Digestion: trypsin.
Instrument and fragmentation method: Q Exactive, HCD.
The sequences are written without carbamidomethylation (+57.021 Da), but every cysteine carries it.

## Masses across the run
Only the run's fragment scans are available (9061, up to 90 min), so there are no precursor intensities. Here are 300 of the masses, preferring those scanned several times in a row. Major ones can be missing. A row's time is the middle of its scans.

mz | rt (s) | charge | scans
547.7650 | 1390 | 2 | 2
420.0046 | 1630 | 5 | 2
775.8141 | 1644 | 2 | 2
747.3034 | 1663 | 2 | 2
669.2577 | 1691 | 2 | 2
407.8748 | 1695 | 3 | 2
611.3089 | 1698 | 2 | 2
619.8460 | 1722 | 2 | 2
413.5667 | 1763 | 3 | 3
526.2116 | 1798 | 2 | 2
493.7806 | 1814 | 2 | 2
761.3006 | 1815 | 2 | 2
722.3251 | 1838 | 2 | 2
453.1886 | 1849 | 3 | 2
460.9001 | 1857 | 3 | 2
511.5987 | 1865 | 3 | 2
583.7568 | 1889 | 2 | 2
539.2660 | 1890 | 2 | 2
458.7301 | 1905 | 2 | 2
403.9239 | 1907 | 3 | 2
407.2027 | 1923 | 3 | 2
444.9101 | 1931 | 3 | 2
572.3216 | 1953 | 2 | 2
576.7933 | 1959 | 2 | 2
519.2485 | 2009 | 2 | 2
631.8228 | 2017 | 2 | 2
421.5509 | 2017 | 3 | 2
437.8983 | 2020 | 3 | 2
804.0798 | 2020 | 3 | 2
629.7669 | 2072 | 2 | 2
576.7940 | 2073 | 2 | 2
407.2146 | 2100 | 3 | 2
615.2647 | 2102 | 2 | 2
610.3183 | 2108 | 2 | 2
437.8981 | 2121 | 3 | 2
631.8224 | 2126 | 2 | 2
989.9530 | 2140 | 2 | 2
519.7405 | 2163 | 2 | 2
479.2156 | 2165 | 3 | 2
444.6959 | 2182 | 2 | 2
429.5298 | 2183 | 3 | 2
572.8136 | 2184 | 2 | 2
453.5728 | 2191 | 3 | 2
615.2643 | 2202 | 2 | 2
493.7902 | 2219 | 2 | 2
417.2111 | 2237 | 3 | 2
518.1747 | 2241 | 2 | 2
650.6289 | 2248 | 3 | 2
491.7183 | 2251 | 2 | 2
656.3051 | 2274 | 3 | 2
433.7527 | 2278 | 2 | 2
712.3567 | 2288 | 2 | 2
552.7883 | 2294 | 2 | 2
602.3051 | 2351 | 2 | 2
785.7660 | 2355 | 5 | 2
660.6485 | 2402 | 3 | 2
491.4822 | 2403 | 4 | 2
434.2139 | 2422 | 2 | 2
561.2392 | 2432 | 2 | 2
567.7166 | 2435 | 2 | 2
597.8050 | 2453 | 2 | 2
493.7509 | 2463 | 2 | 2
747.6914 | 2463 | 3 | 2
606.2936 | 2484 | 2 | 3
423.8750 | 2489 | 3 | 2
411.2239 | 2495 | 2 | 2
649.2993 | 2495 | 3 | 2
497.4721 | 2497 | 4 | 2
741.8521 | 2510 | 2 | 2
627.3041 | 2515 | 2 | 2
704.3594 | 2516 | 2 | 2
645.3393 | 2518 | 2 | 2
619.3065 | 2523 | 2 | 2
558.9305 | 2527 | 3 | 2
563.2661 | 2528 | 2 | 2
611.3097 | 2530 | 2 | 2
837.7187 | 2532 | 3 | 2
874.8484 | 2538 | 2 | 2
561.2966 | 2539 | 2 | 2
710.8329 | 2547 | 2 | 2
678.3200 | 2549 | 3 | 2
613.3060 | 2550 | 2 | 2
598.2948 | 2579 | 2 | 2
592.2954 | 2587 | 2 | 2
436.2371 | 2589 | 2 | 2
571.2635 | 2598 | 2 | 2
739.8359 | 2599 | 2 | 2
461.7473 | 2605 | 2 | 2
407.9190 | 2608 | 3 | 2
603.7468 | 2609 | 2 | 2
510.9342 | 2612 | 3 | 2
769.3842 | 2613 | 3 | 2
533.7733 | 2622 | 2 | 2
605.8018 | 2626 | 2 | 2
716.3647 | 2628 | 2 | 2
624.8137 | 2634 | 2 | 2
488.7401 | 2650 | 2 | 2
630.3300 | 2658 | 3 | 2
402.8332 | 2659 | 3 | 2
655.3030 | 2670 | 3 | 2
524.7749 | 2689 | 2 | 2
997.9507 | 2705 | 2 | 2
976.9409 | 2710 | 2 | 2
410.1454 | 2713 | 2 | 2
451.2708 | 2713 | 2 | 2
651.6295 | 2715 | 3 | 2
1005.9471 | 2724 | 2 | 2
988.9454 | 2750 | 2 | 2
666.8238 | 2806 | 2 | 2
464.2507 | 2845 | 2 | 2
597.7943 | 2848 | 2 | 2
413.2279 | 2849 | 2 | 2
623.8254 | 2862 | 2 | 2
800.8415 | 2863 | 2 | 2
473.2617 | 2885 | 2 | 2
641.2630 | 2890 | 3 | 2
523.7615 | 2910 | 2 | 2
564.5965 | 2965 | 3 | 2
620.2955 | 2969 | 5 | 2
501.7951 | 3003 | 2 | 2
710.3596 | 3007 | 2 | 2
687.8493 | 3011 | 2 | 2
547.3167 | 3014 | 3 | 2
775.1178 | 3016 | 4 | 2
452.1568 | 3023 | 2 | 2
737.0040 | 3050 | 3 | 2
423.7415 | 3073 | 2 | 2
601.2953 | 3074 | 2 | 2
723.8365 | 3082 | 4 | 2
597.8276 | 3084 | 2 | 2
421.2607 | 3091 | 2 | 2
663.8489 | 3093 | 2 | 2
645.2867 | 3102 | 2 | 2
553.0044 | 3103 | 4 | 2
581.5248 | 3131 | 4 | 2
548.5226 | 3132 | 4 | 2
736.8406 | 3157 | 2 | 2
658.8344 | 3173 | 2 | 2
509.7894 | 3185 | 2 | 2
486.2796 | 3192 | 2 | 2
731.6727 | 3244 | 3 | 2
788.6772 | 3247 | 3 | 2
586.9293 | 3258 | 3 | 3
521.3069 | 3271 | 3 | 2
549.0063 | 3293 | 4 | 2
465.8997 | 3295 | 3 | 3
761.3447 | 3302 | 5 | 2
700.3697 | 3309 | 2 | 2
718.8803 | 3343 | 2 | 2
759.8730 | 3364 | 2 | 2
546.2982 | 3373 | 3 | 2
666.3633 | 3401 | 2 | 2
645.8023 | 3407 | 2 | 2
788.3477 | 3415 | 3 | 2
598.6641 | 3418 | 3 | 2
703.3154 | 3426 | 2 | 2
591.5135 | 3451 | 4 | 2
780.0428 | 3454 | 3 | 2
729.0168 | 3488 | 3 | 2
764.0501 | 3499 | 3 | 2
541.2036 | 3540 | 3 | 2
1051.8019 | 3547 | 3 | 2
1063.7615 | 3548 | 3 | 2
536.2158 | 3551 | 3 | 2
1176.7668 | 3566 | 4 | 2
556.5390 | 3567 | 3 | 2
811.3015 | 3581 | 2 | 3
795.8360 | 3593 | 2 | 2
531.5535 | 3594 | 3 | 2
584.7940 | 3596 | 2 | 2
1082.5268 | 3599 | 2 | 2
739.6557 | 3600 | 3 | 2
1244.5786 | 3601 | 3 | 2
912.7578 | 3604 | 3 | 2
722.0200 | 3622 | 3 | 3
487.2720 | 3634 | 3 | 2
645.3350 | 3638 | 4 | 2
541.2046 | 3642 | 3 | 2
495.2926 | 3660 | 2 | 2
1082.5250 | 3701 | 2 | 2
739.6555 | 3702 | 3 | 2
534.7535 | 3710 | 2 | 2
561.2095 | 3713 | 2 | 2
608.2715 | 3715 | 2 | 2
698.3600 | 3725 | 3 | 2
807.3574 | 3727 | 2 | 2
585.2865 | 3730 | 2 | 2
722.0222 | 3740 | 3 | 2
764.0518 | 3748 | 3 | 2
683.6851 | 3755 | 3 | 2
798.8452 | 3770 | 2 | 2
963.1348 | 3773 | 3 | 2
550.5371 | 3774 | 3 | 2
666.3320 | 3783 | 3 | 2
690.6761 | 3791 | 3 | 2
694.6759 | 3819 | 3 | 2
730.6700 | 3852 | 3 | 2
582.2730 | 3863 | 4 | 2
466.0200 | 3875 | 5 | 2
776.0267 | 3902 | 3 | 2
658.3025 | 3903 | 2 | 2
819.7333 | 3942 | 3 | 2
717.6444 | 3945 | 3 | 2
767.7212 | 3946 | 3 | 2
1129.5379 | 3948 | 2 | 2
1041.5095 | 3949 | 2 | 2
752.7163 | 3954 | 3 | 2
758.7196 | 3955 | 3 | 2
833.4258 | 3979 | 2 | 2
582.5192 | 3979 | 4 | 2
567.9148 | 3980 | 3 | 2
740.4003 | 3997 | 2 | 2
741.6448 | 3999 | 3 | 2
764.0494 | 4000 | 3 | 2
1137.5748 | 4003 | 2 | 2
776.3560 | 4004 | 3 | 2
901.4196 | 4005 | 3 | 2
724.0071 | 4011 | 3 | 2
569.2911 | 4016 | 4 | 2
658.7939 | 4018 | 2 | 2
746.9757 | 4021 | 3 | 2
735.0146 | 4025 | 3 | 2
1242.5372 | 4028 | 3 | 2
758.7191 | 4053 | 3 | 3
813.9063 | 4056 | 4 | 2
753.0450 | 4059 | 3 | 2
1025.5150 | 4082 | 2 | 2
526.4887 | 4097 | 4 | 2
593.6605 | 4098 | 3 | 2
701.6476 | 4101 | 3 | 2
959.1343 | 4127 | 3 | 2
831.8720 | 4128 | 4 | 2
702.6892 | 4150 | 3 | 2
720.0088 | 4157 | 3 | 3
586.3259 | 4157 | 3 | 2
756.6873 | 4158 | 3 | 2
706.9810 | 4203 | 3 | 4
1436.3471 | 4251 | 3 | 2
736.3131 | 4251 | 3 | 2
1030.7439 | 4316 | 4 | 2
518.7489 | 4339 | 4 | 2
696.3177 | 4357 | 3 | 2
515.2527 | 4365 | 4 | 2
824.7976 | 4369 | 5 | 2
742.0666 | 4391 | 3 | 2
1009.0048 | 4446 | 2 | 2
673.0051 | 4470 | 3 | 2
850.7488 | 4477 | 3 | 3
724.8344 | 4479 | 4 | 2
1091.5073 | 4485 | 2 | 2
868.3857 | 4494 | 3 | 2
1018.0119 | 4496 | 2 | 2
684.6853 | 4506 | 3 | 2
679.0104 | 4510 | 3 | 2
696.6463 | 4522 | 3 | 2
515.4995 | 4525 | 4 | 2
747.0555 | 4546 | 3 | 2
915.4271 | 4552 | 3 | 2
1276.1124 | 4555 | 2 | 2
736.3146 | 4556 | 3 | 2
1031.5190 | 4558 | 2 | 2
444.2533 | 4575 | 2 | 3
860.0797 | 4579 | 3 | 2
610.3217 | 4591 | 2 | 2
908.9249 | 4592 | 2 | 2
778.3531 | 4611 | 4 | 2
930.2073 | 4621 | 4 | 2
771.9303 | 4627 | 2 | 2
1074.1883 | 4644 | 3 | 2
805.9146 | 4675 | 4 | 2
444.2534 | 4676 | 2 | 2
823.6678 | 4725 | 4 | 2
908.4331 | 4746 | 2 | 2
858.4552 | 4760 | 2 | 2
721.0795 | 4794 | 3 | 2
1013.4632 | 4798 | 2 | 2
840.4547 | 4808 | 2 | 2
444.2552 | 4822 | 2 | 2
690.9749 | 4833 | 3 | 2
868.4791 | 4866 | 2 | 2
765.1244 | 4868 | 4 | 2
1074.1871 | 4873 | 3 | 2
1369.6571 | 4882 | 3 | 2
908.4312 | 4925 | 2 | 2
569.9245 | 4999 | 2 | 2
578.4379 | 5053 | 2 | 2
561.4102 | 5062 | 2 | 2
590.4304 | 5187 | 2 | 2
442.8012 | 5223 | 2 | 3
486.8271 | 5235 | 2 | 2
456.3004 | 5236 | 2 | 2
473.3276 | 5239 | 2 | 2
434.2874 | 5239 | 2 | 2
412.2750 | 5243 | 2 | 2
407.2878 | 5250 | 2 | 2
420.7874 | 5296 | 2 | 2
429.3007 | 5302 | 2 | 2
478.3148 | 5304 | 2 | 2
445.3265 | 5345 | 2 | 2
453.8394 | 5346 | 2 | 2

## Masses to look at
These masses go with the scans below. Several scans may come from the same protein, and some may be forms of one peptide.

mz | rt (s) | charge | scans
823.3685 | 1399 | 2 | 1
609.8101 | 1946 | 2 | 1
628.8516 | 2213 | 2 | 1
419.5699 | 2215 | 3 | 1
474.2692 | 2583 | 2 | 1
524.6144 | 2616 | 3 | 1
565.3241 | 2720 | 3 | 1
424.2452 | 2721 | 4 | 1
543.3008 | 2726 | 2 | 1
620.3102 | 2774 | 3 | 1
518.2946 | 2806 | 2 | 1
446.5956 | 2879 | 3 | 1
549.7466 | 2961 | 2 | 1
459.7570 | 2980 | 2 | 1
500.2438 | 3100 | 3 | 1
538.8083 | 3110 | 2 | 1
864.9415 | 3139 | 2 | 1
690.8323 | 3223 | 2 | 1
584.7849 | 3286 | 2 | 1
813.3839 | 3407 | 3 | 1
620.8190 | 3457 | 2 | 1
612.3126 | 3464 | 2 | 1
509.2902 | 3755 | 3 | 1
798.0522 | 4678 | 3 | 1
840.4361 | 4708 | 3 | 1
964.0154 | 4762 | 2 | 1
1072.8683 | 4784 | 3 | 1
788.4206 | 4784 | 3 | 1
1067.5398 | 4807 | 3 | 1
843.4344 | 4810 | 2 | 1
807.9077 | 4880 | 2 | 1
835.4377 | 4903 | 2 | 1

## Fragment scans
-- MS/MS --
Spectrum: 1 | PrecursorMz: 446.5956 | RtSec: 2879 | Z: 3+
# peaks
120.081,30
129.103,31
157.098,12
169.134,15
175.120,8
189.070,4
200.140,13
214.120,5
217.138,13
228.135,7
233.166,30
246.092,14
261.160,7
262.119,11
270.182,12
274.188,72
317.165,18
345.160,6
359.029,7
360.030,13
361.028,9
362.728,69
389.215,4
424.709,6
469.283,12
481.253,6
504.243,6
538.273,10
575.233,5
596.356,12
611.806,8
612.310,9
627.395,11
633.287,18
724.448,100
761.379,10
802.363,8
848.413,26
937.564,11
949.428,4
Best hit: GVLMGGVPGVRPAK, 90%
Fragment assignments: 627.40 = y(6) | 724.45 = y(7) +P | 362.73 = y(7)^2+ | 937.56 = y(10) +GGV | 469.28 = y(10)^2+ | 157.10 = b(2) +GV | 270.18 = b(3) +L | 200.14 = y(2)-18 | 129.10 = a(2) | 214.12 = int GGV | 246.09 = int MGG | 345.16 = int MGGV
Another precursor seems to contribute: LFNLSKEDDVR [z=3] - 175.12 = y(1) | 261.16 = b(2) | 274.19 = y(2) | 389.22 = y(3) | 504.24 = y(4) | 633.29 = y(5) | 761.38 = y(6) | 848.41 = y(7)

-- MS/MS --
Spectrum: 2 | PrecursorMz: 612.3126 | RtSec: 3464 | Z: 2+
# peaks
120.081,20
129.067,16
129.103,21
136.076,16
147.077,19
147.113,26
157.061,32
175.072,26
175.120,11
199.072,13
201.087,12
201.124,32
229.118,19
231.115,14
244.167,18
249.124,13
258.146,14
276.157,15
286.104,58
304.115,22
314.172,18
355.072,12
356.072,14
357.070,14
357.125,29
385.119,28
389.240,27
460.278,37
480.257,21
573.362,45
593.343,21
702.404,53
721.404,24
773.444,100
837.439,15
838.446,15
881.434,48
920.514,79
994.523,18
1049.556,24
Best hit: SSEFAELALEK, 99%
Fragment assignments: 147.11 = y(1) +K | 276.16 = y(2) +E | 389.24 = y(3) +L | 460.28 = y(4) +A | 573.36 = y(5) +L | 702.40 = y(6) +E | 773.44 = y(7) +A | 920.51 = y(8) +F | 1049.56 = y(9) +E | 175.07 = b(2) +SS | 304.12 = b(3) +E | 129.10 = y(1)-18 | 258.15 = y(2)-18 | 157.06 = b(2)-18 | 286.10 = b(3)-18 | 147.08 = a(2) | 201.09 = int AE | 314.17 = int AEL | 120.08 = F immonium
Another precursor seems to contribute: DIICQIAYAR [z=2] - 175.12 = y(1) | 229.12 = b(2) | 480.26 = y(4) | 593.34 = y(5) | 721.40 = y(6) | 881.43 = y(7) | 994.52 = y(8)

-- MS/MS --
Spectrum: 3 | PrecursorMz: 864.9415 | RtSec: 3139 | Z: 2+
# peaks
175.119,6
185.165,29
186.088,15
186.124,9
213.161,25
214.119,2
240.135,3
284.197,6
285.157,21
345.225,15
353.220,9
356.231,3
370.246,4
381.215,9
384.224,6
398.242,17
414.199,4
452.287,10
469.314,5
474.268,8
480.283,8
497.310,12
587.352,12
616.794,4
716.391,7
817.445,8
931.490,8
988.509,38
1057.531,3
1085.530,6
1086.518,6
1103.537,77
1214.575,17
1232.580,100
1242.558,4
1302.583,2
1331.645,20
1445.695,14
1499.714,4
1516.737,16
Best hit: LVANVEN(+0.98)GNTELEGLR, 99%
Fragment assignments: 175.12 = y(1) +R | 345.23 = y(3) +GL | 474.27 = y(4) +E | 587.35 = y(5) +L | 716.39 = y(6) +E | 817.45 = y(7) +T | 931.49 = y(8) +N | 988.51 = y(9) +G | 1103.54 = y(10) +N(+0.98) | 1232.58 = y(11) +E | 616.79 = y(11)^2+ | 1331.65 = y(12) +V | 1445.70 = y(13) +N | 1516.74 = y(14) +A | 213.16 = b(2) +LV | 284.20 = b(3) +A | 398.24 = b(4) +N | 497.31 = b(5) +V | 1085.53 = y(10)-18 | 1086.52 = y(10)-17 | 1214.58 = y(11)-18 | 1499.71 = y(14)-17 | 381.22 = b(4)-17 | 480.28 = b(5)-17 | 185.17 = a(2) | 370.25 = a(4) | 469.31 = a(5) | 186.09 = int AN | 186.12 = int NV-28 | 214.12 = int NV | 285.16 = int VAN | 384.22 = int VANV | 414.20 = int ANVE

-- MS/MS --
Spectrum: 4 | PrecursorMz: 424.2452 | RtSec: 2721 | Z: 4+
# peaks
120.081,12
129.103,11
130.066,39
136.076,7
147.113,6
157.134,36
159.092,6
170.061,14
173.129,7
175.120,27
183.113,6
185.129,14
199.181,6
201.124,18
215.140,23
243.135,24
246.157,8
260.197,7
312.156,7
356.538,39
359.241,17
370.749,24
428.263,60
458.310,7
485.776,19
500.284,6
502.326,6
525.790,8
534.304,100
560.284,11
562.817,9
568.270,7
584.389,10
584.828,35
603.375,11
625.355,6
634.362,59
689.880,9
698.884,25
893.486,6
Best hit: ALIEVTPDDRPALKR, 99%
Fragment assignments: 175.12 = y(1) +R | 584.39 = y(5) | 370.75 = y(6)^2+ +R | 428.26 = y(7)^2+ +D | 485.78 = y(8)^2+ +D | 534.30 = y(9)^2+ +P | 356.54 = y(9)^3+ | 584.83 = y(10)^2+ +T | 634.36 = y(11)^2+ +V | 698.88 = y(12)^2+ +E | 185.13 = b(2) +AL | 525.79 = y(9)-17^2+ | 625.36 = y(11)-18^2+ | 689.88 = y(12)-18^2+ | 157.13 = a(2) | 173.13 = int VT-28 | 183.11 = int VT-18 | 201.12 = int VT | 215.14 = int IE-28 | 243.14 = int IE

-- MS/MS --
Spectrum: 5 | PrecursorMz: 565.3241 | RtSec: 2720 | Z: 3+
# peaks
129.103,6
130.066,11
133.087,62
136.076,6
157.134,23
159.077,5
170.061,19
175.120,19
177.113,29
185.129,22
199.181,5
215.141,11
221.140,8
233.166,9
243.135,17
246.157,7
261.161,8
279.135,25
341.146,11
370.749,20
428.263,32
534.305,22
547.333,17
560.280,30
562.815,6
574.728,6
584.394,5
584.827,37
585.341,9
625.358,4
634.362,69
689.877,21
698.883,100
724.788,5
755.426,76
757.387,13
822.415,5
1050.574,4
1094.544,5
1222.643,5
Same neutral mass as scan 4, in a different charge state and at about the same time. Shared peaks include that scan's y(1), y(5), y(6)^2+, y(7)^2+, y(9)^2+, y(10)^2+, y(11)^2+ and y(12)^2+.
Best hit: ALIEVTPDDRPALKR, 99%
Fragment assignments: 175.12 = y(1) +R | 584.39 = y(5) | 370.75 = y(6)^2+ +R | 428.26 = y(7)^2+ +D | 534.31 = y(9)^2+ +PD | 584.83 = y(10)^2+ +T | 634.36 = y(11)^2+ +V | 698.88 = y(12)^2+ +E | 755.43 = y(13)^2+ +I | 185.13 = b(2) +AL | 1050.57 = y(9)-17 | 625.36 = y(11)-18^2+ | 689.88 = y(12)-18^2+ | 157.13 = a(2) | 215.14 = int IE-28 | 243.14 = int IE

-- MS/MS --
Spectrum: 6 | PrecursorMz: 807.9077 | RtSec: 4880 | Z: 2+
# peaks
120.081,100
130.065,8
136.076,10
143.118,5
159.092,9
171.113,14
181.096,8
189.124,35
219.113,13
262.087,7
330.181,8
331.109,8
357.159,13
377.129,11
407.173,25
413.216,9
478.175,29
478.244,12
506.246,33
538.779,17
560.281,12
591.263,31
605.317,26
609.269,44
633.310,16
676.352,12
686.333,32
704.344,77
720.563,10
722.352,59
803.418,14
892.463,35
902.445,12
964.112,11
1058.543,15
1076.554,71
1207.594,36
Best hit: ITCSFLPTVGMFAVA selected as M+1, 90%
Fragment assignments: 189.12 = y(2) +VA | 892.46 = y(9) | 609.27 = b(5) | 722.35 = b(6) +L | 1076.55 = b(10) | 1207.59 = b(11) +M | 171.11 = y(2)-18 | 357.16 = b(3)-18 | 591.26 = b(5)-18 | 704.34 = b(6)-18 | 902.45 = b(8)-18 | 1058.54 = b(10)-18 | 219.11 = int FA | 262.09 = int TC | 407.17 = int GMFA | 633.31 = int PTVGMF | 120.08 = F immonium

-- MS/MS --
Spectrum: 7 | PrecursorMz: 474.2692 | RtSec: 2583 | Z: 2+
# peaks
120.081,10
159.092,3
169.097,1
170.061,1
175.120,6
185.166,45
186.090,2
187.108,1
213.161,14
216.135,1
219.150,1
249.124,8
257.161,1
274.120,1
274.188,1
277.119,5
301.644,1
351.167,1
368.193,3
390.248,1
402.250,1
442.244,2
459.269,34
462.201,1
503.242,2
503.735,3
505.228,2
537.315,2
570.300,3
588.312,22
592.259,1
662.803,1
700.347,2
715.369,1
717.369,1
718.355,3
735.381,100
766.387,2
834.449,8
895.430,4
Best hit: LVFEGQVR, 99%
Fragment assignments: 175.12 = y(1) +R | 274.19 = y(2) +V | 402.25 = y(3) +Q | 459.27 = y(4) +G | 588.31 = y(5) +E | 735.38 = y(6) +F | 368.19 = y(6)^2+ | 834.45 = y(7) +V | 213.16 = b(2) +LV | 257.16 = y(2)-17 | 442.24 = y(4)-17 | 570.30 = y(5)-18 | 717.37 = y(6)-18 | 718.36 = y(6)-17 | 185.17 = a(2) | 186.09 = int GQ | 249.12 = int FE-28 | 277.12 = int FE | 462.20 = int FEGQ | 120.08 = F immonium
Another precursor seems to contribute: VDWQENDFSKR [z=3] - 390.25 = y(3) | 537.32 = y(4) | 766.39 = y(6) | 895.43 = y(7)

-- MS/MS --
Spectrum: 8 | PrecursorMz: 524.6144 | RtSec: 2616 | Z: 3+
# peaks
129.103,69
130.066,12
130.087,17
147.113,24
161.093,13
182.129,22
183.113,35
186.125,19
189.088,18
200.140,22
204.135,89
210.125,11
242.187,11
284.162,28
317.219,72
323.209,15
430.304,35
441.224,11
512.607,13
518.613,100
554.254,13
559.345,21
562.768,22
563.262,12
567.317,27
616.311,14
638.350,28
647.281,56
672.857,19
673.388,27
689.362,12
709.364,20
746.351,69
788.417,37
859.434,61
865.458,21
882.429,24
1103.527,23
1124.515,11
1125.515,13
Best hit: QVLKDAEDNEILGK, 99%
Fragment assignments: 147.11 = y(1) +K | 204.14 = y(2) +G | 317.22 = y(3) +L | 430.30 = y(4) +I | 559.35 = y(5) +E | 673.39 = y(6) +N | 788.42 = y(7) +D | 1103.53 = y(10) +DAE | 616.31 = y(11)^2+ +K | 672.86 = y(12)^2+ +L | 129.10 = y(1)-18 | 130.09 = y(1)-17 | 186.13 = y(2)-18 | 210.13 = b(2)-18 | 323.21 = b(3)-18 | 567.32 = b(5)-17 | 284.16 = b(5)-17^2+ | 638.35 = b(6)-17 | 882.43 = b(8)-17 | 441.22 = b(8)-18^2+ | 1124.52 = b(10)-18 | 1125.52 = b(10)-17 | 562.77 = b(10)-18^2+ | 563.26 = b(10)-17^2+ | 200.14 = a(2) | 518.61 = parent-18^3+ | 242.19 = int LK

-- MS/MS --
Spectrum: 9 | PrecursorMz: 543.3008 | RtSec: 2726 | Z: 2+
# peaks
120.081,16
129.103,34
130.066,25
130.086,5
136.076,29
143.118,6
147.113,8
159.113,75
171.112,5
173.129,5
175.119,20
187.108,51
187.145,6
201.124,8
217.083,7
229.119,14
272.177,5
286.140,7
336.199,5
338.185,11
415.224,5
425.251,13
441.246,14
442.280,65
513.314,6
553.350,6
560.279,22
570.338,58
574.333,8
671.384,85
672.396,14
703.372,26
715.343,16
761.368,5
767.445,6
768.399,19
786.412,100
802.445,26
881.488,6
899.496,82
Best hit: SVLDTGAPGLR, 99%
Fragment assignments: 175.12 = y(1) +R | 442.28 = y(4) +PGL | 513.31 = y(5) +A | 570.34 = y(6) +G | 671.38 = y(7) +T | 336.20 = y(7)^2+ | 786.41 = y(8) +D | 899.50 = y(9) +L | 187.11 = b(2) +SV | 415.22 = b(4) +LD | 425.25 = y(4)-17 | 768.40 = y(8)-18 | 881.49 = y(9)-18 | 441.25 = y(9)-18^2+ | 159.11 = a(2) | 143.12 = int GL-28 | 171.11 = int GL | 201.12 = int LD-28 | 217.08 = int DT | 229.12 = int LD

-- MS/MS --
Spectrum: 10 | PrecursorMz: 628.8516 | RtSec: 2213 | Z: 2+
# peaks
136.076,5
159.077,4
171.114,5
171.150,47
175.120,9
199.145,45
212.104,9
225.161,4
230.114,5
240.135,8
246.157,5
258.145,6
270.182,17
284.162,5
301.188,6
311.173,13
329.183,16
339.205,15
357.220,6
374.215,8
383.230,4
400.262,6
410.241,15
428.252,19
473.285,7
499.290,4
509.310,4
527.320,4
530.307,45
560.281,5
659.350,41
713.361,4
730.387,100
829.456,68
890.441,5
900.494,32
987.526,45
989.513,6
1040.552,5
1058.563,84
Best hit: VVASAVAEGVQAR, 99%
Fragment assignments: 175.12 = y(1) +R | 246.16 = y(2) +A | 374.22 = y(3) +Q | 473.29 = y(4) +V | 530.31 = y(5) +G | 659.35 = y(6) +E | 730.39 = y(7) +A | 829.46 = y(8) +V | 900.49 = y(9) +A | 987.53 = y(10) +S | 1058.56 = y(11) +A | 199.15 = b(2) +VV | 270.18 = b(3) +A | 428.25 = b(5) +SA | 527.32 = b(6) +V | 713.36 = y(7)-17 | 1040.55 = y(11)-18 | 339.21 = b(4)-18 | 410.24 = b(5)-18 | 509.31 = b(6)-18 | 171.15 = a(2) | 159.08 = int AS | 171.11 = int VA | 212.10 = int ASA-18 | 230.11 = int ASA | 240.14 = int VAS-18 | 258.15 = int VAS | 329.18 = int VASA

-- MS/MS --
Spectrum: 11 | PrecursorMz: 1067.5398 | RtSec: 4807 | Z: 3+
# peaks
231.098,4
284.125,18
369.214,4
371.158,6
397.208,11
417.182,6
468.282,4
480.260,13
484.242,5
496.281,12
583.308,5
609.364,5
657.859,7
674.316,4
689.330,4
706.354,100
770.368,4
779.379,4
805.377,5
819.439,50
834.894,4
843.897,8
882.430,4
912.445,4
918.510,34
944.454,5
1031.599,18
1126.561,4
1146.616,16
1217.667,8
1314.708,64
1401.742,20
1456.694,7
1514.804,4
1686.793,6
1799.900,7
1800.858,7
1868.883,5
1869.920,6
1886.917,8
Best hit: MGIDSGLMGLGHSSITELSPADLVIPEGFTR, 90%
Fragment assignments: 480.26 = y(4) | 706.35 = y(6) +PE | 819.44 = y(7) +I | 918.51 = y(8) +V | 1031.60 = y(9) +L | 1146.62 = y(10) +D | 1217.67 = y(11) +A | 1314.71 = y(12) +P | 657.86 = y(12)^2+ | 1401.74 = y(13) +S | 1514.80 = y(14) +L | 417.18 = b(4) | 674.32 = b(7) +SGL | 1456.69 = b(15) | 779.38 = b(16)^2+ +T | 1686.79 = b(17) +E | 843.90 = b(17)^2+ | 1799.90 = b(18) +L | 1886.92 = b(19) +S | 689.33 = y(6)-17 | 770.37 = b(16)-18^2+ | 834.89 = b(17)-18^2+ | 1868.88 = b(19)-18 | 231.10 = int TE | 284.13 = int PAD | 369.21 = int LSPA | 371.16 = int SPAD | 397.21 = int PADL | 496.28 = int PADLV | 609.36 = int PADLVI

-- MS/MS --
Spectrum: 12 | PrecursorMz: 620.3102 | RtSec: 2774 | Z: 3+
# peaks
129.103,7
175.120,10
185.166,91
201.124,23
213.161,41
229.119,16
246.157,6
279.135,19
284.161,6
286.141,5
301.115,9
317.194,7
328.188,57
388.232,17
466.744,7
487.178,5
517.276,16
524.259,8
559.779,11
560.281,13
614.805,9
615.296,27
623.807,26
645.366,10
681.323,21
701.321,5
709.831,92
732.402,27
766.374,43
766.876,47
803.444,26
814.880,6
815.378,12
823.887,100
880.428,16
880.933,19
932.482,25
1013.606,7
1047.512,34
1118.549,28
Best hit: VLDLGDQADEASKEAAAR, 99%
Fragment assignments: 175.12 = y(1) +R | 246.16 = y(2) +A | 317.19 = y(3) +A | 388.23 = y(4) +A | 517.28 = y(5) +E | 645.37 = y(6) +K | 732.40 = y(7) +S | 803.44 = y(8) +A | 932.48 = y(9) +E | 466.74 = y(9)^2+ | 1047.51 = y(10) +D | 524.26 = y(10)^2+ | 1118.55 = y(11) +A | 559.78 = y(11)^2+ | 623.81 = y(12)^2+ +Q | 681.32 = y(13)^2+ +D | 709.83 = y(14)^2+ +G | 766.37 = y(15)^2+ +L | 823.89 = y(16)^2+ +D | 880.43 = y(17)^2+ +L | 213.16 = b(2) +VL | 328.19 = b(3) +D | 614.81 = y(12)-18^2+ | 615.30 = y(12)-17^2+ | 701.32 = y(14)-17^2+ | 814.88 = y(16)-18^2+ | 815.38 = y(16)-17^2+ | 185.17 = a(2) | 201.12 = int LD-28 | 229.12 = int LD | 286.14 = int DLG | 301.12 = int GDQ | 560.28 = y(11)^2+ M+1 | 766.88 = y(15)^2+ M+1 | 880.93 = y(17)^2+ M+1

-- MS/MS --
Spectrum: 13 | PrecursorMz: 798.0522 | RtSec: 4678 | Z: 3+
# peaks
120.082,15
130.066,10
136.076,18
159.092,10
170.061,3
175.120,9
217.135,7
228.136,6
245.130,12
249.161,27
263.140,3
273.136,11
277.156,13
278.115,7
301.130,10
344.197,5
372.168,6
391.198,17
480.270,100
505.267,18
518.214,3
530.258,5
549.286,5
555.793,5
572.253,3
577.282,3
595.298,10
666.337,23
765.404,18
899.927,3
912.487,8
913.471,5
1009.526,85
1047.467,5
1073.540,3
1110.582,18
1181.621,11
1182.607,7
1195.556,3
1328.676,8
Best hit: LYNWAEASEFATPFVADPAHR, 99%
Fragment assignments: 175.12 = y(1) +R | 480.27 = y(4) +PAH | 595.30 = y(5) +D | 666.34 = y(6) +A | 765.40 = y(7) +V | 1009.53 = y(9) +PF | 505.27 = y(9)^2+ | 1110.58 = y(10) +T | 555.79 = y(10)^2+ | 1181.62 = y(11) +A | 1328.68 = y(12) +F | 277.16 = b(2) +LY | 391.20 = b(3) +N | 577.28 = b(4) +W | 899.93 = y(17)-17^2+ | 249.16 = a(2) | 549.29 = a(4) | 217.14 = int PF-28 | 245.13 = int PF | 273.14 = int NW-28 | 278.12 = int YN | 301.13 = int NW | 344.20 = int PFV | 372.17 = int NWA | 120.08 = F immonium | 136.08 = Y immonium | 159.09 = W immonium

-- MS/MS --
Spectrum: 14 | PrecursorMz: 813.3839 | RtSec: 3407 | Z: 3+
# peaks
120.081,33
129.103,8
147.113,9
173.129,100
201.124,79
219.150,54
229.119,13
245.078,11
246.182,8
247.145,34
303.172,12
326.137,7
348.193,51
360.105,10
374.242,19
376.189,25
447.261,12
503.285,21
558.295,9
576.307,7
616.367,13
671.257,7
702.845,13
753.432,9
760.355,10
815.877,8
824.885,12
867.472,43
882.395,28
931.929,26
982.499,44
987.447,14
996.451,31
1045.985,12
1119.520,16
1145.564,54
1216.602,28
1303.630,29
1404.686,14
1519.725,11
Best hit: TVFVEVDEDTSAYDGGHIEGAVK, 99%
Fragment assignments: 147.11 = y(1) +K | 246.18 = y(2) +V | 374.24 = y(4) +GA | 503.29 = y(5) +E | 616.37 = y(6) +I | 753.43 = y(7) +H | 867.47 = y(9) +GG | 982.50 = y(10) +D | 1145.56 = y(11) +Y | 1216.60 = y(12) +A | 1303.63 = y(13) +S | 1404.69 = y(14) +T | 702.85 = y(14)^2+ | 1519.73 = y(15) +D | 760.36 = y(15)^2+ | 824.89 = y(16)^2+ +E | 882.40 = y(17)^2+ +D | 931.93 = y(18)^2+ +V | 996.45 = y(19)^2+ +E | 1045.99 = y(20)^2+ +V | 1119.52 = y(21)^2+ +F | 201.12 = b(2) +TV | 348.19 = b(3) +F | 447.26 = b(4) +V | 576.31 = b(5) +E | 129.10 = y(1)-18 | 815.88 = y(16)-18^2+ | 987.45 = y(19)-18^2+ | 558.30 = b(5)-18 | 173.13 = a(2) | 219.15 = int VF-28 | 229.12 = int VE | 245.08 = int DE | 247.15 = int VF | 360.11 = int DED | 376.19 = int FVE | 120.08 = F immonium

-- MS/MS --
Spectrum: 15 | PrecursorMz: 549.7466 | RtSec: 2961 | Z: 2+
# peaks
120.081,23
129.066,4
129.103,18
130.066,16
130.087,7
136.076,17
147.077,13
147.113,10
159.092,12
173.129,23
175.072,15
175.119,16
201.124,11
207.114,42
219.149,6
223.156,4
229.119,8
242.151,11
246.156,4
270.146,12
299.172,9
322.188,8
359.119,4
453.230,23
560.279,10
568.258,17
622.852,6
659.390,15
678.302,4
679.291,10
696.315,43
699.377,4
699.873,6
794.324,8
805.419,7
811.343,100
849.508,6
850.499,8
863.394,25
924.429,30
Best hit: SSIDQDMFR, 99%
Fragment assignments: 175.12 = y(1) +R | 322.19 = y(2) +F | 453.23 = y(3) +M | 568.26 = y(4) +D | 696.32 = y(5) +Q | 811.34 = y(6) +D | 924.43 = y(7) +I | 175.07 = b(2) +SS | 678.30 = y(5)-18 | 679.29 = y(5)-17 | 794.32 = y(6)-17 | 270.15 = b(3)-18 | 147.08 = a(2) | 173.13 = int SI-28 | 201.12 = int SI | 229.12 = int ID | 359.12 = int DQD | 120.08 = F immonium

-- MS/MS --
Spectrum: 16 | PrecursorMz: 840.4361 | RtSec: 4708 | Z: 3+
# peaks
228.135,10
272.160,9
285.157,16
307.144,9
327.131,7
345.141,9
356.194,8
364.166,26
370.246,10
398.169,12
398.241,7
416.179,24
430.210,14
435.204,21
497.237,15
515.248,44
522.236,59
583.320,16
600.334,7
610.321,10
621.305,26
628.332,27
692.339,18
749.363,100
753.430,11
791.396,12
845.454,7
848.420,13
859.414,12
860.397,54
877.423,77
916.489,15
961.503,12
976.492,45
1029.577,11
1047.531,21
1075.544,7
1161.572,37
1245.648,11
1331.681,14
Best hit: AGDTAVIYGIGGLGINAVQGAVSAGCK, 99%
Fragment assignments: 307.14 = y(2) +CK | 364.17 = y(3) +G | 435.20 = y(4) +A | 522.24 = y(5) +S | 621.31 = y(6) +V | 692.34 = y(7) +A | 749.36 = y(8) +G | 877.42 = y(9) +Q | 976.49 = y(10) +V | 1047.53 = y(11) +A | 1161.57 = y(12) +N | 1331.68 = y(14) +GI | 345.14 = b(4) | 416.18 = b(5) +A | 515.25 = b(6) +V | 628.33 = b(7) +I | 791.40 = b(8) +Y | 848.42 = b(9) +G | 961.50 = b(10) +I | 1075.54 = b(12) +GG | 1245.65 = b(14) +LG | 859.41 = y(9)-18 | 860.40 = y(9)-17 | 430.21 = y(9)-18^2+ | 327.13 = b(4)-18 | 398.17 = b(5)-18 | 497.24 = b(6)-18 | 610.32 = b(7)-18 | 600.33 = a(7) | 228.14 = int IN | 272.16 = int TAV | 285.16 = int GIN | 356.19 = int GINA | 398.24 = int LGIN

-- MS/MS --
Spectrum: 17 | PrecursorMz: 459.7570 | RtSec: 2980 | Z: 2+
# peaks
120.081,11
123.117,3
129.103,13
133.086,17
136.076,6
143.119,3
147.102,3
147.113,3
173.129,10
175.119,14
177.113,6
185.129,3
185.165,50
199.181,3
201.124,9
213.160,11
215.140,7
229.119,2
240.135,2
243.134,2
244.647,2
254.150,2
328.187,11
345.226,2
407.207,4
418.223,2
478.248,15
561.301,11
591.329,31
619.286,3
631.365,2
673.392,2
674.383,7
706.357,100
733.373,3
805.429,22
Best hit: IVDLATMR, 99%
Fragment assignments: 175.12 = y(1) +R | 407.21 = y(3) +TM | 478.25 = y(4) +A | 591.33 = y(5) +L | 706.36 = y(6) +D | 805.43 = y(7) +V | 213.16 = b(2) +IV | 328.19 = b(3) +D | 185.17 = a(2) | 185.13 = int LA | 201.12 = int DL-28 | 229.12 = int DL

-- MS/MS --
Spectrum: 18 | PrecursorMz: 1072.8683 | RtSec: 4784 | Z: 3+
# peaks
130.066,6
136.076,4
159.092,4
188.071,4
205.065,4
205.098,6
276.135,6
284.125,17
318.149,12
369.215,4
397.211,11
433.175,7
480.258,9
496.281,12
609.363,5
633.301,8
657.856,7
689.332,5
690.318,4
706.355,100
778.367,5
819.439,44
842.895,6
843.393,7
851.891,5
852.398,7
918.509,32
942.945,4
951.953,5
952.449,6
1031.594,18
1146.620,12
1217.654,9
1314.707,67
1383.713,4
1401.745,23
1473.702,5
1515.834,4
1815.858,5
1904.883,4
Relative to scan 11, this peptide measures about 15.99 Da heavier. Shared peaks include that scan's y(7), y(8), y(9), y(10), y(11), y(12), y(12)^2+ and y(13). Shifted by that mass, divided by the ion's charge: that scan's b(4) to 433.18, b(7) to 690.32, b(17)^2+ to 851.89, b(18) to 1815.86.
Best hit: M(+15.99)GIDSGLMGLGHSSITELSPADLVIPEGFTR, 90%
Fragment assignments: 480.26 = y(4) | 706.36 = y(6) +PE | 819.44 = y(7) +I | 918.51 = y(8) +V | 1031.59 = y(9) +L | 1146.62 = y(10) +D | 1217.65 = y(11) +A | 1314.71 = y(12) +P | 657.86 = y(12)^2+ | 1401.75 = y(13) +S | 205.07 = b(2) +M(+15.99)G | 318.15 = b(3) +I | 433.18 = b(4) +D | 690.32 = b(7) +SGL | 851.89 = b(17)^2+ | 1815.86 = b(18) +L | 951.95 = b(19)^2+ +S | 689.33 = y(6)-17 | 778.37 = b(16)-18^2+ | 842.90 = b(17)-18^2+ | 942.95 = b(19)-18^2+ | 205.10 = int GF | 284.13 = int PAD | 369.22 = int LSPA | 397.21 = int PADL | 496.28 = int PADLV | 609.36 = int PADLVI | 843.39 = b(17)-18^2+ M+1 | 852.40 = b(17)^2+ M+1 | 952.45 = b(19)^2+ M+1

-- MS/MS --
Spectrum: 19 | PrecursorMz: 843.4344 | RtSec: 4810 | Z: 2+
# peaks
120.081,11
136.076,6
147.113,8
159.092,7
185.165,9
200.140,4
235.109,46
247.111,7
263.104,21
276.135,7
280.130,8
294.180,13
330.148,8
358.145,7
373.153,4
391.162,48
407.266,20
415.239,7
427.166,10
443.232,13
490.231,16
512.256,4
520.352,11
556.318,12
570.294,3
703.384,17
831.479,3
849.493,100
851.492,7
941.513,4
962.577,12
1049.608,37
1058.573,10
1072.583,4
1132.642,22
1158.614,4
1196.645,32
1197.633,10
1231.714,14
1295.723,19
Best hit: DFQVM(+15.99)SIPTMILFK, 99%
Fragment assignments: 147.11 = y(1) +K | 294.18 = y(2) +F | 407.27 = y(3) +L | 520.35 = y(4) +I | 849.49 = y(7) +PTM | 962.58 = y(8) +I | 1049.61 = y(9) +S | 1196.65 = y(10) +M(+15.99) | 1295.72 = y(11) +V | 263.10 = b(2) +DF | 391.16 = b(3) +Q | 490.23 = b(4) +V | 831.48 = y(7)-18 | 1132.64 = y(10)-64 | 1231.71 = y(11)-64 | 703.38 = y(12)-18^2+ | 373.15 = b(3)-18 | 235.11 = a(2) | 247.11 = int VM(+15.99) | 276.14 = int FQ | 330.15 = int PTM | 443.23 = int IPTM | 556.32 = int PTMIL | 120.08 = F immonium

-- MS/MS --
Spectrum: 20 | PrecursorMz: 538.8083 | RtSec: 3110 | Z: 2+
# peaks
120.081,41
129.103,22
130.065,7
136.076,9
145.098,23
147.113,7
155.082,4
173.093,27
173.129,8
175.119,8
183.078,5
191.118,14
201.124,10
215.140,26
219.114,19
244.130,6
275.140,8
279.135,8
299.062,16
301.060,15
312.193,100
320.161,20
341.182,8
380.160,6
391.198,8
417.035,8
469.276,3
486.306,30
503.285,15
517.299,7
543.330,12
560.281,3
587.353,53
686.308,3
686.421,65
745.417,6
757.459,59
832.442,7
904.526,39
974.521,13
Best hit: TAFAVTPTLR, 99%
Fragment assignments: 175.12 = y(1) +R | 486.31 = y(4) +PTL | 587.35 = y(5) +T | 686.42 = y(6) +V | 757.46 = y(7) +A | 904.53 = y(8) +F | 173.09 = b(2) +TA | 320.16 = b(3) +F | 391.20 = b(4) +A | 469.28 = y(4)-17 | 155.08 = b(2)-18 | 145.10 = a(2) | 173.13 = int VT-28 | 191.12 = int AF-28 | 201.12 = int VT | 215.14 = int TL | 219.11 = int AF | 312.19 = int PTL | 120.08 = F immonium

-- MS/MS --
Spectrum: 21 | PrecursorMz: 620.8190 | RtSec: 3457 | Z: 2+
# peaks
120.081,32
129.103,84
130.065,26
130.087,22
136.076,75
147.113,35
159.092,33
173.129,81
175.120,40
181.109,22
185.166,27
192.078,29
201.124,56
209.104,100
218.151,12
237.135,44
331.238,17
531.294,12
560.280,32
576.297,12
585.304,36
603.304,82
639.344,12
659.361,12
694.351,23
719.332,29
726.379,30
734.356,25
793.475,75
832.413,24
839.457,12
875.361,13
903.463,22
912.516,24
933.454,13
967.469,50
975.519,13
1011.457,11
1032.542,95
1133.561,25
Best hit: AHGTDWLELAK, 99%
Fragment assignments: 147.11 = y(1) +K | 218.15 = y(2) +A | 331.24 = y(3) +L | 975.52 = y(8) | 1032.54 = y(9) +G | 585.30 = y(10)^2+ +H | 209.10 = b(2) +AH | 129.10 = y(1)-18 | 130.09 = y(1)-17 | 201.12 = y(2)-17 | 576.30 = y(10)-18^2+ | 181.11 = a(2) | 159.09 = W immonium

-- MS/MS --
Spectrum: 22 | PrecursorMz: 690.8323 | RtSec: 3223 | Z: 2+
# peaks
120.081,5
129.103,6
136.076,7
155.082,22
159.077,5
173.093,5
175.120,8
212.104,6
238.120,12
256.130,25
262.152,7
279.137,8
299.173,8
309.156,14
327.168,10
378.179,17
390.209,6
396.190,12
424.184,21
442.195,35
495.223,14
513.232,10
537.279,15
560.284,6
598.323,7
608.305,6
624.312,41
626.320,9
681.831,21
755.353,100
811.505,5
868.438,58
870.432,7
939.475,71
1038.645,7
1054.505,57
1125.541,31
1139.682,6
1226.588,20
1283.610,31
Best hit: PGTADAIMSFQSR, 99%
Fragment assignments: 175.12 = y(1) +R | 262.15 = y(2) +S | 390.21 = y(3) +Q | 537.28 = y(4) +F | 624.31 = y(5) +S | 755.35 = y(6) +M | 378.18 = y(6)^2+ | 868.44 = y(7) +I | 939.48 = y(8) +A | 1054.51 = y(9) +D | 1125.54 = y(10) +A | 1226.59 = y(11) +T | 1283.61 = y(12) +G | 155.08 = b(2) +PG | 256.13 = b(3) +T | 327.17 = b(4) +A | 442.20 = b(5) +D | 513.23 = b(6) +A | 626.32 = b(7) +I | 238.12 = b(3)-18 | 309.16 = b(4)-18 | 424.18 = b(5)-18 | 495.22 = b(6)-18 | 608.31 = b(7)-18 | 299.17 = a(4) | 598.32 = a(7) | 681.83 = parent-18^2+ | 159.08 = int GT | 173.09 = int TA | 120.08 = F immonium

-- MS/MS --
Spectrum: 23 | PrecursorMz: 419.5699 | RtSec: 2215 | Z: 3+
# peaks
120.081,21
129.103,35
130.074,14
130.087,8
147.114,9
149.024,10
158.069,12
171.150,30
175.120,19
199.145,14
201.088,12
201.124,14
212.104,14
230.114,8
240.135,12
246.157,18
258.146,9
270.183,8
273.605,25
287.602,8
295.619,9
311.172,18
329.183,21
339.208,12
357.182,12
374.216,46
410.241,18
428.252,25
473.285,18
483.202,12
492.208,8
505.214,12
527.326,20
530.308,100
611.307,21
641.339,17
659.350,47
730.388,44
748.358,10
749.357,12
Same neutral mass as scan 10, in a different charge state and at about the same time. The peaks in common include scan 10's b(6), y(1), y(2), y(3), y(4), y(5), y(6) and y(7).
Best hit: VVASAVAEGVQAR, 99%
Fragment assignments: 175.12 = y(1) +R | 246.16 = y(2) +A | 374.22 = y(3) +Q | 473.29 = y(4) +V | 530.31 = y(5) +G | 659.35 = y(6) +E | 730.39 = y(7) +A | 199.15 = b(2) +VV | 270.18 = b(3) +A | 428.25 = b(5) +SA | 527.33 = b(6) +V | 641.34 = y(6)-18 | 410.24 = b(5)-18 | 171.15 = a(2) | 201.09 = int AE | 212.10 = int ASA-18 | 230.11 = int ASA | 240.14 = int VAS-18 | 258.15 = int VAS | 329.18 = int VASA | 357.18 = int VAEG

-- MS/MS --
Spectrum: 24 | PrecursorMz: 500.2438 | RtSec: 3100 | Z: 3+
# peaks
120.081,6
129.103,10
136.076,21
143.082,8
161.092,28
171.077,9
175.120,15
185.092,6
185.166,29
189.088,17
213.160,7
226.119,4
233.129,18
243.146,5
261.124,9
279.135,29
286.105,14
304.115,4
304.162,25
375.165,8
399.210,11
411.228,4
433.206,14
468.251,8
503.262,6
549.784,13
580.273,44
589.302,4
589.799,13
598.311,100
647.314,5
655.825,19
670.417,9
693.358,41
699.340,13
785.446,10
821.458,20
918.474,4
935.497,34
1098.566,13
Best hit: TSDPYNKLFEER, 99%
Fragment assignments: 175.12 = y(1) +R | 304.16 = y(2) +E | 433.21 = y(3) +E | 580.27 = y(4) +F | 693.36 = y(5) +L | 821.46 = y(6) +K | 411.23 = y(6)^2+ | 935.50 = y(7) +N | 468.25 = y(7)^2+ | 1098.57 = y(8) +Y | 549.78 = y(8)^2+ | 598.31 = y(9)^2+ +P | 399.21 = y(9)^3+ | 655.83 = y(10)^2+ +D | 699.34 = y(11)^2+ +S | 189.09 = b(2) +TS | 304.12 = b(3) +D | 918.47 = y(7)-17 | 589.30 = y(9)-18^2+ | 589.80 = y(9)-17^2+ | 647.31 = y(10)-17^2+ | 171.08 = b(2)-18 | 286.11 = b(3)-18 | 161.09 = a(2) | 233.13 = int PY-28 | 243.15 = int NK | 261.12 = int PY | 375.17 = int PYN | 503.26 = int PYNK | 120.08 = F immonium | 136.08 = Y immonium

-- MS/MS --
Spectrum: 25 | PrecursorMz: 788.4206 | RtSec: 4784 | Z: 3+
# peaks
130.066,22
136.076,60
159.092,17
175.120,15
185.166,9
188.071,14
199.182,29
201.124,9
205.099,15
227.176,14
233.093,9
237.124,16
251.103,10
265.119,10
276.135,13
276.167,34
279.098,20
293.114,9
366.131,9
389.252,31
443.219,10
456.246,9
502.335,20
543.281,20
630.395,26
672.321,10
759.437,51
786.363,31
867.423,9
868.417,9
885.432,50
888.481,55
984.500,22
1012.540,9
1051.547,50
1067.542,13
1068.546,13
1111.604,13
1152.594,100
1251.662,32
Best hit: LLPGTSLSENVVTYEEQILTR selected as M+1, 99%
Fragment assignments: 175.12 = y(1) +R | 276.17 = y(2) +T | 389.25 = y(3) +L | 502.34 = y(4) +I | 630.40 = y(5) +Q | 759.44 = y(6) +E | 888.48 = y(7) +E | 1051.55 = y(8) +Y | 1152.59 = y(9) +T | 1251.66 = y(10) +V | 1068.55 = y(19)^2+ | 227.18 = b(2) +LL | 1012.54 = b(10) | 1111.60 = b(11) +V | 199.18 = a(2) | 201.12 = int SL | 237.12 = int TY-28 | 265.12 = int TY | 293.11 = int YE | 456.25 = int PGTSL | 543.28 = int PGTSLS | 136.08 = Y immonium

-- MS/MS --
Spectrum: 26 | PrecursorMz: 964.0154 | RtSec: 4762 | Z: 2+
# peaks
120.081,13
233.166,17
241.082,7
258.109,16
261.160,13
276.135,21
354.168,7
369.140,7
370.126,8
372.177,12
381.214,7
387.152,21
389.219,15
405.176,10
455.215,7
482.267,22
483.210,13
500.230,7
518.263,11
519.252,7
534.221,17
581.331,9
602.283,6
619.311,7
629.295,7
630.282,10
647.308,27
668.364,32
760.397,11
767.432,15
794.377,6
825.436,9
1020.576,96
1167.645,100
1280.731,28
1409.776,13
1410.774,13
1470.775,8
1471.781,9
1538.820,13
Best hit: IFQEEIFGPVVSVTSFK, 99%
Fragment assignments: 381.21 = y(3) +SFK | 482.27 = y(4) +T | 581.33 = y(5) +V | 668.36 = y(6) +S | 767.43 = y(7) +V | 1020.58 = y(10) +GPV | 1167.65 = y(11) +F | 1280.73 = y(12) +I | 1409.78 = y(13) +E | 1538.82 = y(14) +E | 261.16 = b(2) +IF | 389.22 = b(3) +Q | 518.26 = b(4) +E | 647.31 = b(5) +E | 760.40 = b(6) +I | 629.30 = b(5)-18 | 630.28 = b(5)-17 | 233.17 = a(2) | 619.31 = a(5) | 258.11 = int QE | 276.14 = int FQ | 354.17 = int EEI-18 | 369.14 = int QEE-18 | 372.18 = int EEI | 387.15 = int QEE | 405.18 = int FQE | 534.22 = int FQEE | 120.08 = F immonium | 1410.77 = y(13) M+1

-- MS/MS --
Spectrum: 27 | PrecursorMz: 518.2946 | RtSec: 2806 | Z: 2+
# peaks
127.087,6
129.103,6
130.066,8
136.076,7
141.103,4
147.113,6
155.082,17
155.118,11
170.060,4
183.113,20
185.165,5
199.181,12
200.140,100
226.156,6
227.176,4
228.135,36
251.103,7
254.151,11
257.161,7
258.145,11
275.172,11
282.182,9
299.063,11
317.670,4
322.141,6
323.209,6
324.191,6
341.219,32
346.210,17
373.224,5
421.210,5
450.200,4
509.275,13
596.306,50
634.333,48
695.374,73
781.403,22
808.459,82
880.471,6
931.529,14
Best hit: NLLVSYAQK, 99%
Fragment assignments: 147.11 = y(1) +K | 275.17 = y(2) +Q | 346.21 = y(3) +A | 509.28 = y(4) +Y | 596.31 = y(5) +S | 695.37 = y(6) +V | 808.46 = y(7) +L | 228.14 = b(2) +NL | 341.22 = b(3) +L | 129.10 = y(1)-18 | 257.16 = y(2)-18 | 258.15 = y(2)-17 | 323.21 = b(3)-18 | 324.19 = b(3)-17 | 200.14 = a(2) | 199.18 = int LL-28 | 227.18 = int LL | 251.10 = int SY | 322.14 = int SYA | 421.21 = int VSYA | 450.20 = int SYAQ | 136.08 = Y immonium

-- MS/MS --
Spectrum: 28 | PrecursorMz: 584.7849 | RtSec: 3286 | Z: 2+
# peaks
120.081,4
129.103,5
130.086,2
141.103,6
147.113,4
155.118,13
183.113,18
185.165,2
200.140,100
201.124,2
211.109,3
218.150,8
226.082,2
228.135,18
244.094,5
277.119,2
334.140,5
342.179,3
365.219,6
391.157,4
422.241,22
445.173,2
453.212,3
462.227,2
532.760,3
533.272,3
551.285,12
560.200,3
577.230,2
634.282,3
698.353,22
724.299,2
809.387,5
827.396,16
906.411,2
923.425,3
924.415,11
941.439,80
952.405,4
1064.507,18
Best hit: NINEFEGFAK, 99%
Fragment assignments: 147.11 = y(1) +K | 218.15 = y(2) +A | 365.22 = y(3) +F | 422.24 = y(4) +G | 551.29 = y(5) +E | 698.35 = y(6) +F | 827.40 = y(7) +E | 941.44 = y(8) +N | 228.14 = b(2) +NI | 342.18 = b(3) +N | 129.10 = y(1)-18 | 130.09 = y(1)-17 | 201.12 = y(2)-17 | 533.27 = y(5)-18 | 809.39 = y(7)-18 | 923.43 = y(8)-18 | 924.42 = y(8)-17 | 211.11 = b(2)-17 | 453.21 = b(4)-18 | 200.14 = a(2) | 226.08 = int NE-18 | 244.09 = int NE | 277.12 = int EF | 334.14 = int FEG | 120.08 = F immonium

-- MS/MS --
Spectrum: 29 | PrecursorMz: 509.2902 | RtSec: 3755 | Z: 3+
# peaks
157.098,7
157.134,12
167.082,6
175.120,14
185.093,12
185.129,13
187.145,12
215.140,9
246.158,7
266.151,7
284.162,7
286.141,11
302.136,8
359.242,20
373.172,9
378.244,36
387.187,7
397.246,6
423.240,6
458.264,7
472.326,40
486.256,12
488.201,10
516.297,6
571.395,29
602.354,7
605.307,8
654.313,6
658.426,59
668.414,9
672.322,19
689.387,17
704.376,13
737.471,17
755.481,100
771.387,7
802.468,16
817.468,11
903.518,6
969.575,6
Best hit: LASDVADVPSVIIAR, 99%
Fragment assignments: 175.12 = y(1) +R | 246.16 = y(2) +A | 359.24 = y(3) +I | 472.33 = y(4) +I | 571.40 = y(5) +V | 658.43 = y(6) +S | 755.48 = y(7) +P | 378.24 = y(7)^2+ | 969.58 = y(9) +DV | 185.13 = b(2) +LA | 387.19 = b(4) +SD | 486.26 = b(5) +V | 672.32 = b(7) +AD | 771.39 = b(8) +V | 737.47 = y(7)-18 | 654.31 = b(7)-18 | 157.13 = a(2) | 458.26 = a(5) | 157.10 = int PS-28 | 167.08 = int PS-18 | 185.09 = int PS | 266.15 = int VPS-18 | 284.16 = int VPS | 286.14 = int DVA | 302.14 = int SDV | 373.17 = int ASDV | 397.25 = int PSVI

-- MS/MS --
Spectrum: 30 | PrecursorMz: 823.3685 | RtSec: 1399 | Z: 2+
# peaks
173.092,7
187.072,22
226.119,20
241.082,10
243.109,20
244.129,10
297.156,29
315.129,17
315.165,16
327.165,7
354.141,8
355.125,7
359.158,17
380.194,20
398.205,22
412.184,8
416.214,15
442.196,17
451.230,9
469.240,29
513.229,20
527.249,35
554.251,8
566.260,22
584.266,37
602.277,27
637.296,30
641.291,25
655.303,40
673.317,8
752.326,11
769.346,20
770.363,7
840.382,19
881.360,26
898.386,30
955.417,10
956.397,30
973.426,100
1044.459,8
Best hit: AATATADAPATEQNQEG, 90%
Fragment assignments: 973.43 = y(9) | 1044.46 = y(10) +A | 244.13 = b(3) +AAT | 315.17 = b(4) +A | 416.21 = b(5) +T | 602.28 = b(7) +AD | 673.32 = b(8) +A | 770.36 = b(9) +P | 187.07 = y(2)-18 | 315.13 = y(3)-18 | 955.42 = y(9)-18 | 956.40 = y(9)-17 | 226.12 = b(3)-18 | 297.16 = b(4)-18 | 398.21 = b(5)-18 | 469.24 = b(6)-18 | 584.27 = b(7)-18 | 655.30 = b(8)-18 | 173.09 = int AT | 243.11 = int QN | 359.16 = int TEQ | 527.25 = int PATEQ | 641.29 = int PATEQN

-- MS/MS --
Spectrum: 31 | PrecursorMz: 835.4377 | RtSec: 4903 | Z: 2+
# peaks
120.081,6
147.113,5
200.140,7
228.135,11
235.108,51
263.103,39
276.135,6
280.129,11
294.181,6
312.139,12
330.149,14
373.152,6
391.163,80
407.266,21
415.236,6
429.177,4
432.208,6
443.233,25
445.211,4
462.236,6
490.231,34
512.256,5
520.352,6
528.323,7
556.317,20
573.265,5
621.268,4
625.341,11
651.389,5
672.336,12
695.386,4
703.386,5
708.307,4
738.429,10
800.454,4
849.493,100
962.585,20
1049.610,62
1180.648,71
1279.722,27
Compared with scan 19, this peptide measures about 15.99 Da lighter. Shared peaks include scan 19's b(4), y(1), y(2), y(3), y(4), y(7), y(8) and y(9). Shifted by that mass: scan 19's y(10) to 1180.65, y(11) to 1279.72.
Best hit: DFQVMSIPTMILFK, 99%
Fragment assignments: 147.11 = y(1) +K | 294.18 = y(2) +F | 407.27 = y(3) +L | 520.35 = y(4) +I | 651.39 = y(5) +M | 849.49 = y(7) +PT | 962.59 = y(8) +I | 1049.61 = y(9) +S | 1180.65 = y(10) +M | 1279.72 = y(11) +V | 263.10 = b(2) +DF | 391.16 = b(3) +Q | 490.23 = b(4) +V | 621.27 = b(5) +M | 708.31 = b(6) +S | 695.39 = y(12)-18^2+ | 373.15 = b(3)-18 | 235.11 = a(2) | 462.24 = a(4) | 200.14 = int QV-28 | 228.14 = int QV | 276.14 = int FQ | 312.14 = int PTM-18 | 330.15 = int PTM | 443.23 = int IPTM | 556.32 = int PTMIL | 703.39 = int PTMILF | 120.08 = F immonium

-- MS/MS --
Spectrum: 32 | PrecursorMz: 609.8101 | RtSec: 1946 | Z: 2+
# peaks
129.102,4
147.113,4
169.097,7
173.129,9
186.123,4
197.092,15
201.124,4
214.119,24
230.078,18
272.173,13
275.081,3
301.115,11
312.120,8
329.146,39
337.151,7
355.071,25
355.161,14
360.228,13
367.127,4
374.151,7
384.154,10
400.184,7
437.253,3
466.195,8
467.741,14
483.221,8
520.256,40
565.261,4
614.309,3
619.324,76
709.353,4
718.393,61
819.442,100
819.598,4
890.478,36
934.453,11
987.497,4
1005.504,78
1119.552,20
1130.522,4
Best hit: VNDATVVCGGVK, 99%
Fragment assignments: 147.11 = y(1) +K | 360.23 = y(4) +GGV | 520.26 = y(5) +C | 619.32 = y(6) +V | 718.39 = y(7) +V | 819.44 = y(8) +T | 890.48 = y(9) +A | 1005.50 = y(10) +D | 1119.55 = y(11) +N | 214.12 = b(2) +VN | 329.15 = b(3) +D | 400.18 = b(4) +A | 129.10 = y(1)-18 | 987.50 = y(10)-18 | 197.09 = b(2)-17 | 312.12 = b(3)-17 | 483.22 = b(5)-18 | 186.12 = a(2) | 173.13 = int TV-28 | 201.12 = int TV | 230.08 = int ND | 275.08 = int CGG | 301.12 = int NDA | 374.15 = int VCGG

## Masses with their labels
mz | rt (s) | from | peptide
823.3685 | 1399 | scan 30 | AATATADAPATEQNQEG
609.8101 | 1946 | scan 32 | VNDATVVCGGVK
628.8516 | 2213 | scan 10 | VVASAVAEGVQAR
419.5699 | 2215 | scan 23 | VVASAVAEGVQAR
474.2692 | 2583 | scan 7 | LVFEGQVR
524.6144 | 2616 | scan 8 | QVLKDAEDNEILGK
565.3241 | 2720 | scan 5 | ALIEVTPDDRPALKR
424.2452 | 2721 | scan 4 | ALIEVTPDDRPALKR
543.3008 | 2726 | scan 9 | SVLDTGAPGLR
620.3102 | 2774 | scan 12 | VLDLGDQADEASKEAAAR
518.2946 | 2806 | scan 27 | NLLVSYAQK
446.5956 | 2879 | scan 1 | GVLMGGVPGVRPAK
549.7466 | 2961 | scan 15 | SSIDQDMFR
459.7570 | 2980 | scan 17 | IVDLATMR
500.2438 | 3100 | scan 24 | TSDPYNKLFEER
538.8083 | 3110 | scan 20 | TAFAVTPTLR
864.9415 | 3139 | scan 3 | LVANVEN(+0.98)GNTELEGLR
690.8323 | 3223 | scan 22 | PGTADAIMSFQSR
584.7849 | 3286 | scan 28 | NINEFEGFAK
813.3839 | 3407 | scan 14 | TVFVEVDEDTSAYDGGHIEGAVK
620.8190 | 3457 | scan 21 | AHGTDWLELAK
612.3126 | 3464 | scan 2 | SSEFAELALEK
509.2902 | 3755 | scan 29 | LASDVADVPSVIIAR
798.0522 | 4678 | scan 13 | LYNWAEASEFATPFVADPAHR
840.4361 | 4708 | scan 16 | AGDTAVIYGIGGLGINAVQGAVSAGCK
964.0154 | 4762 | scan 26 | IFQEEIFGPVVSVTSFK
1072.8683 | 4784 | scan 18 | M(+15.99)GIDSGLMGLGHSSITELSPADLVIPEGFTR
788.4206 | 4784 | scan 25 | LLPGTSLSENVVTYEEQILTR selected as M+1
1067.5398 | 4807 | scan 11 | MGIDSGLMGLGHSSITELSPADLVIPEGFTR
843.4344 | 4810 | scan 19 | DFQVM(+15.99)SIPTMILFK
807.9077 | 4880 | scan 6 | ITCSFLPTVGMFAVA selected as M+1
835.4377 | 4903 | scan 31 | DFQVMSIPTMILFK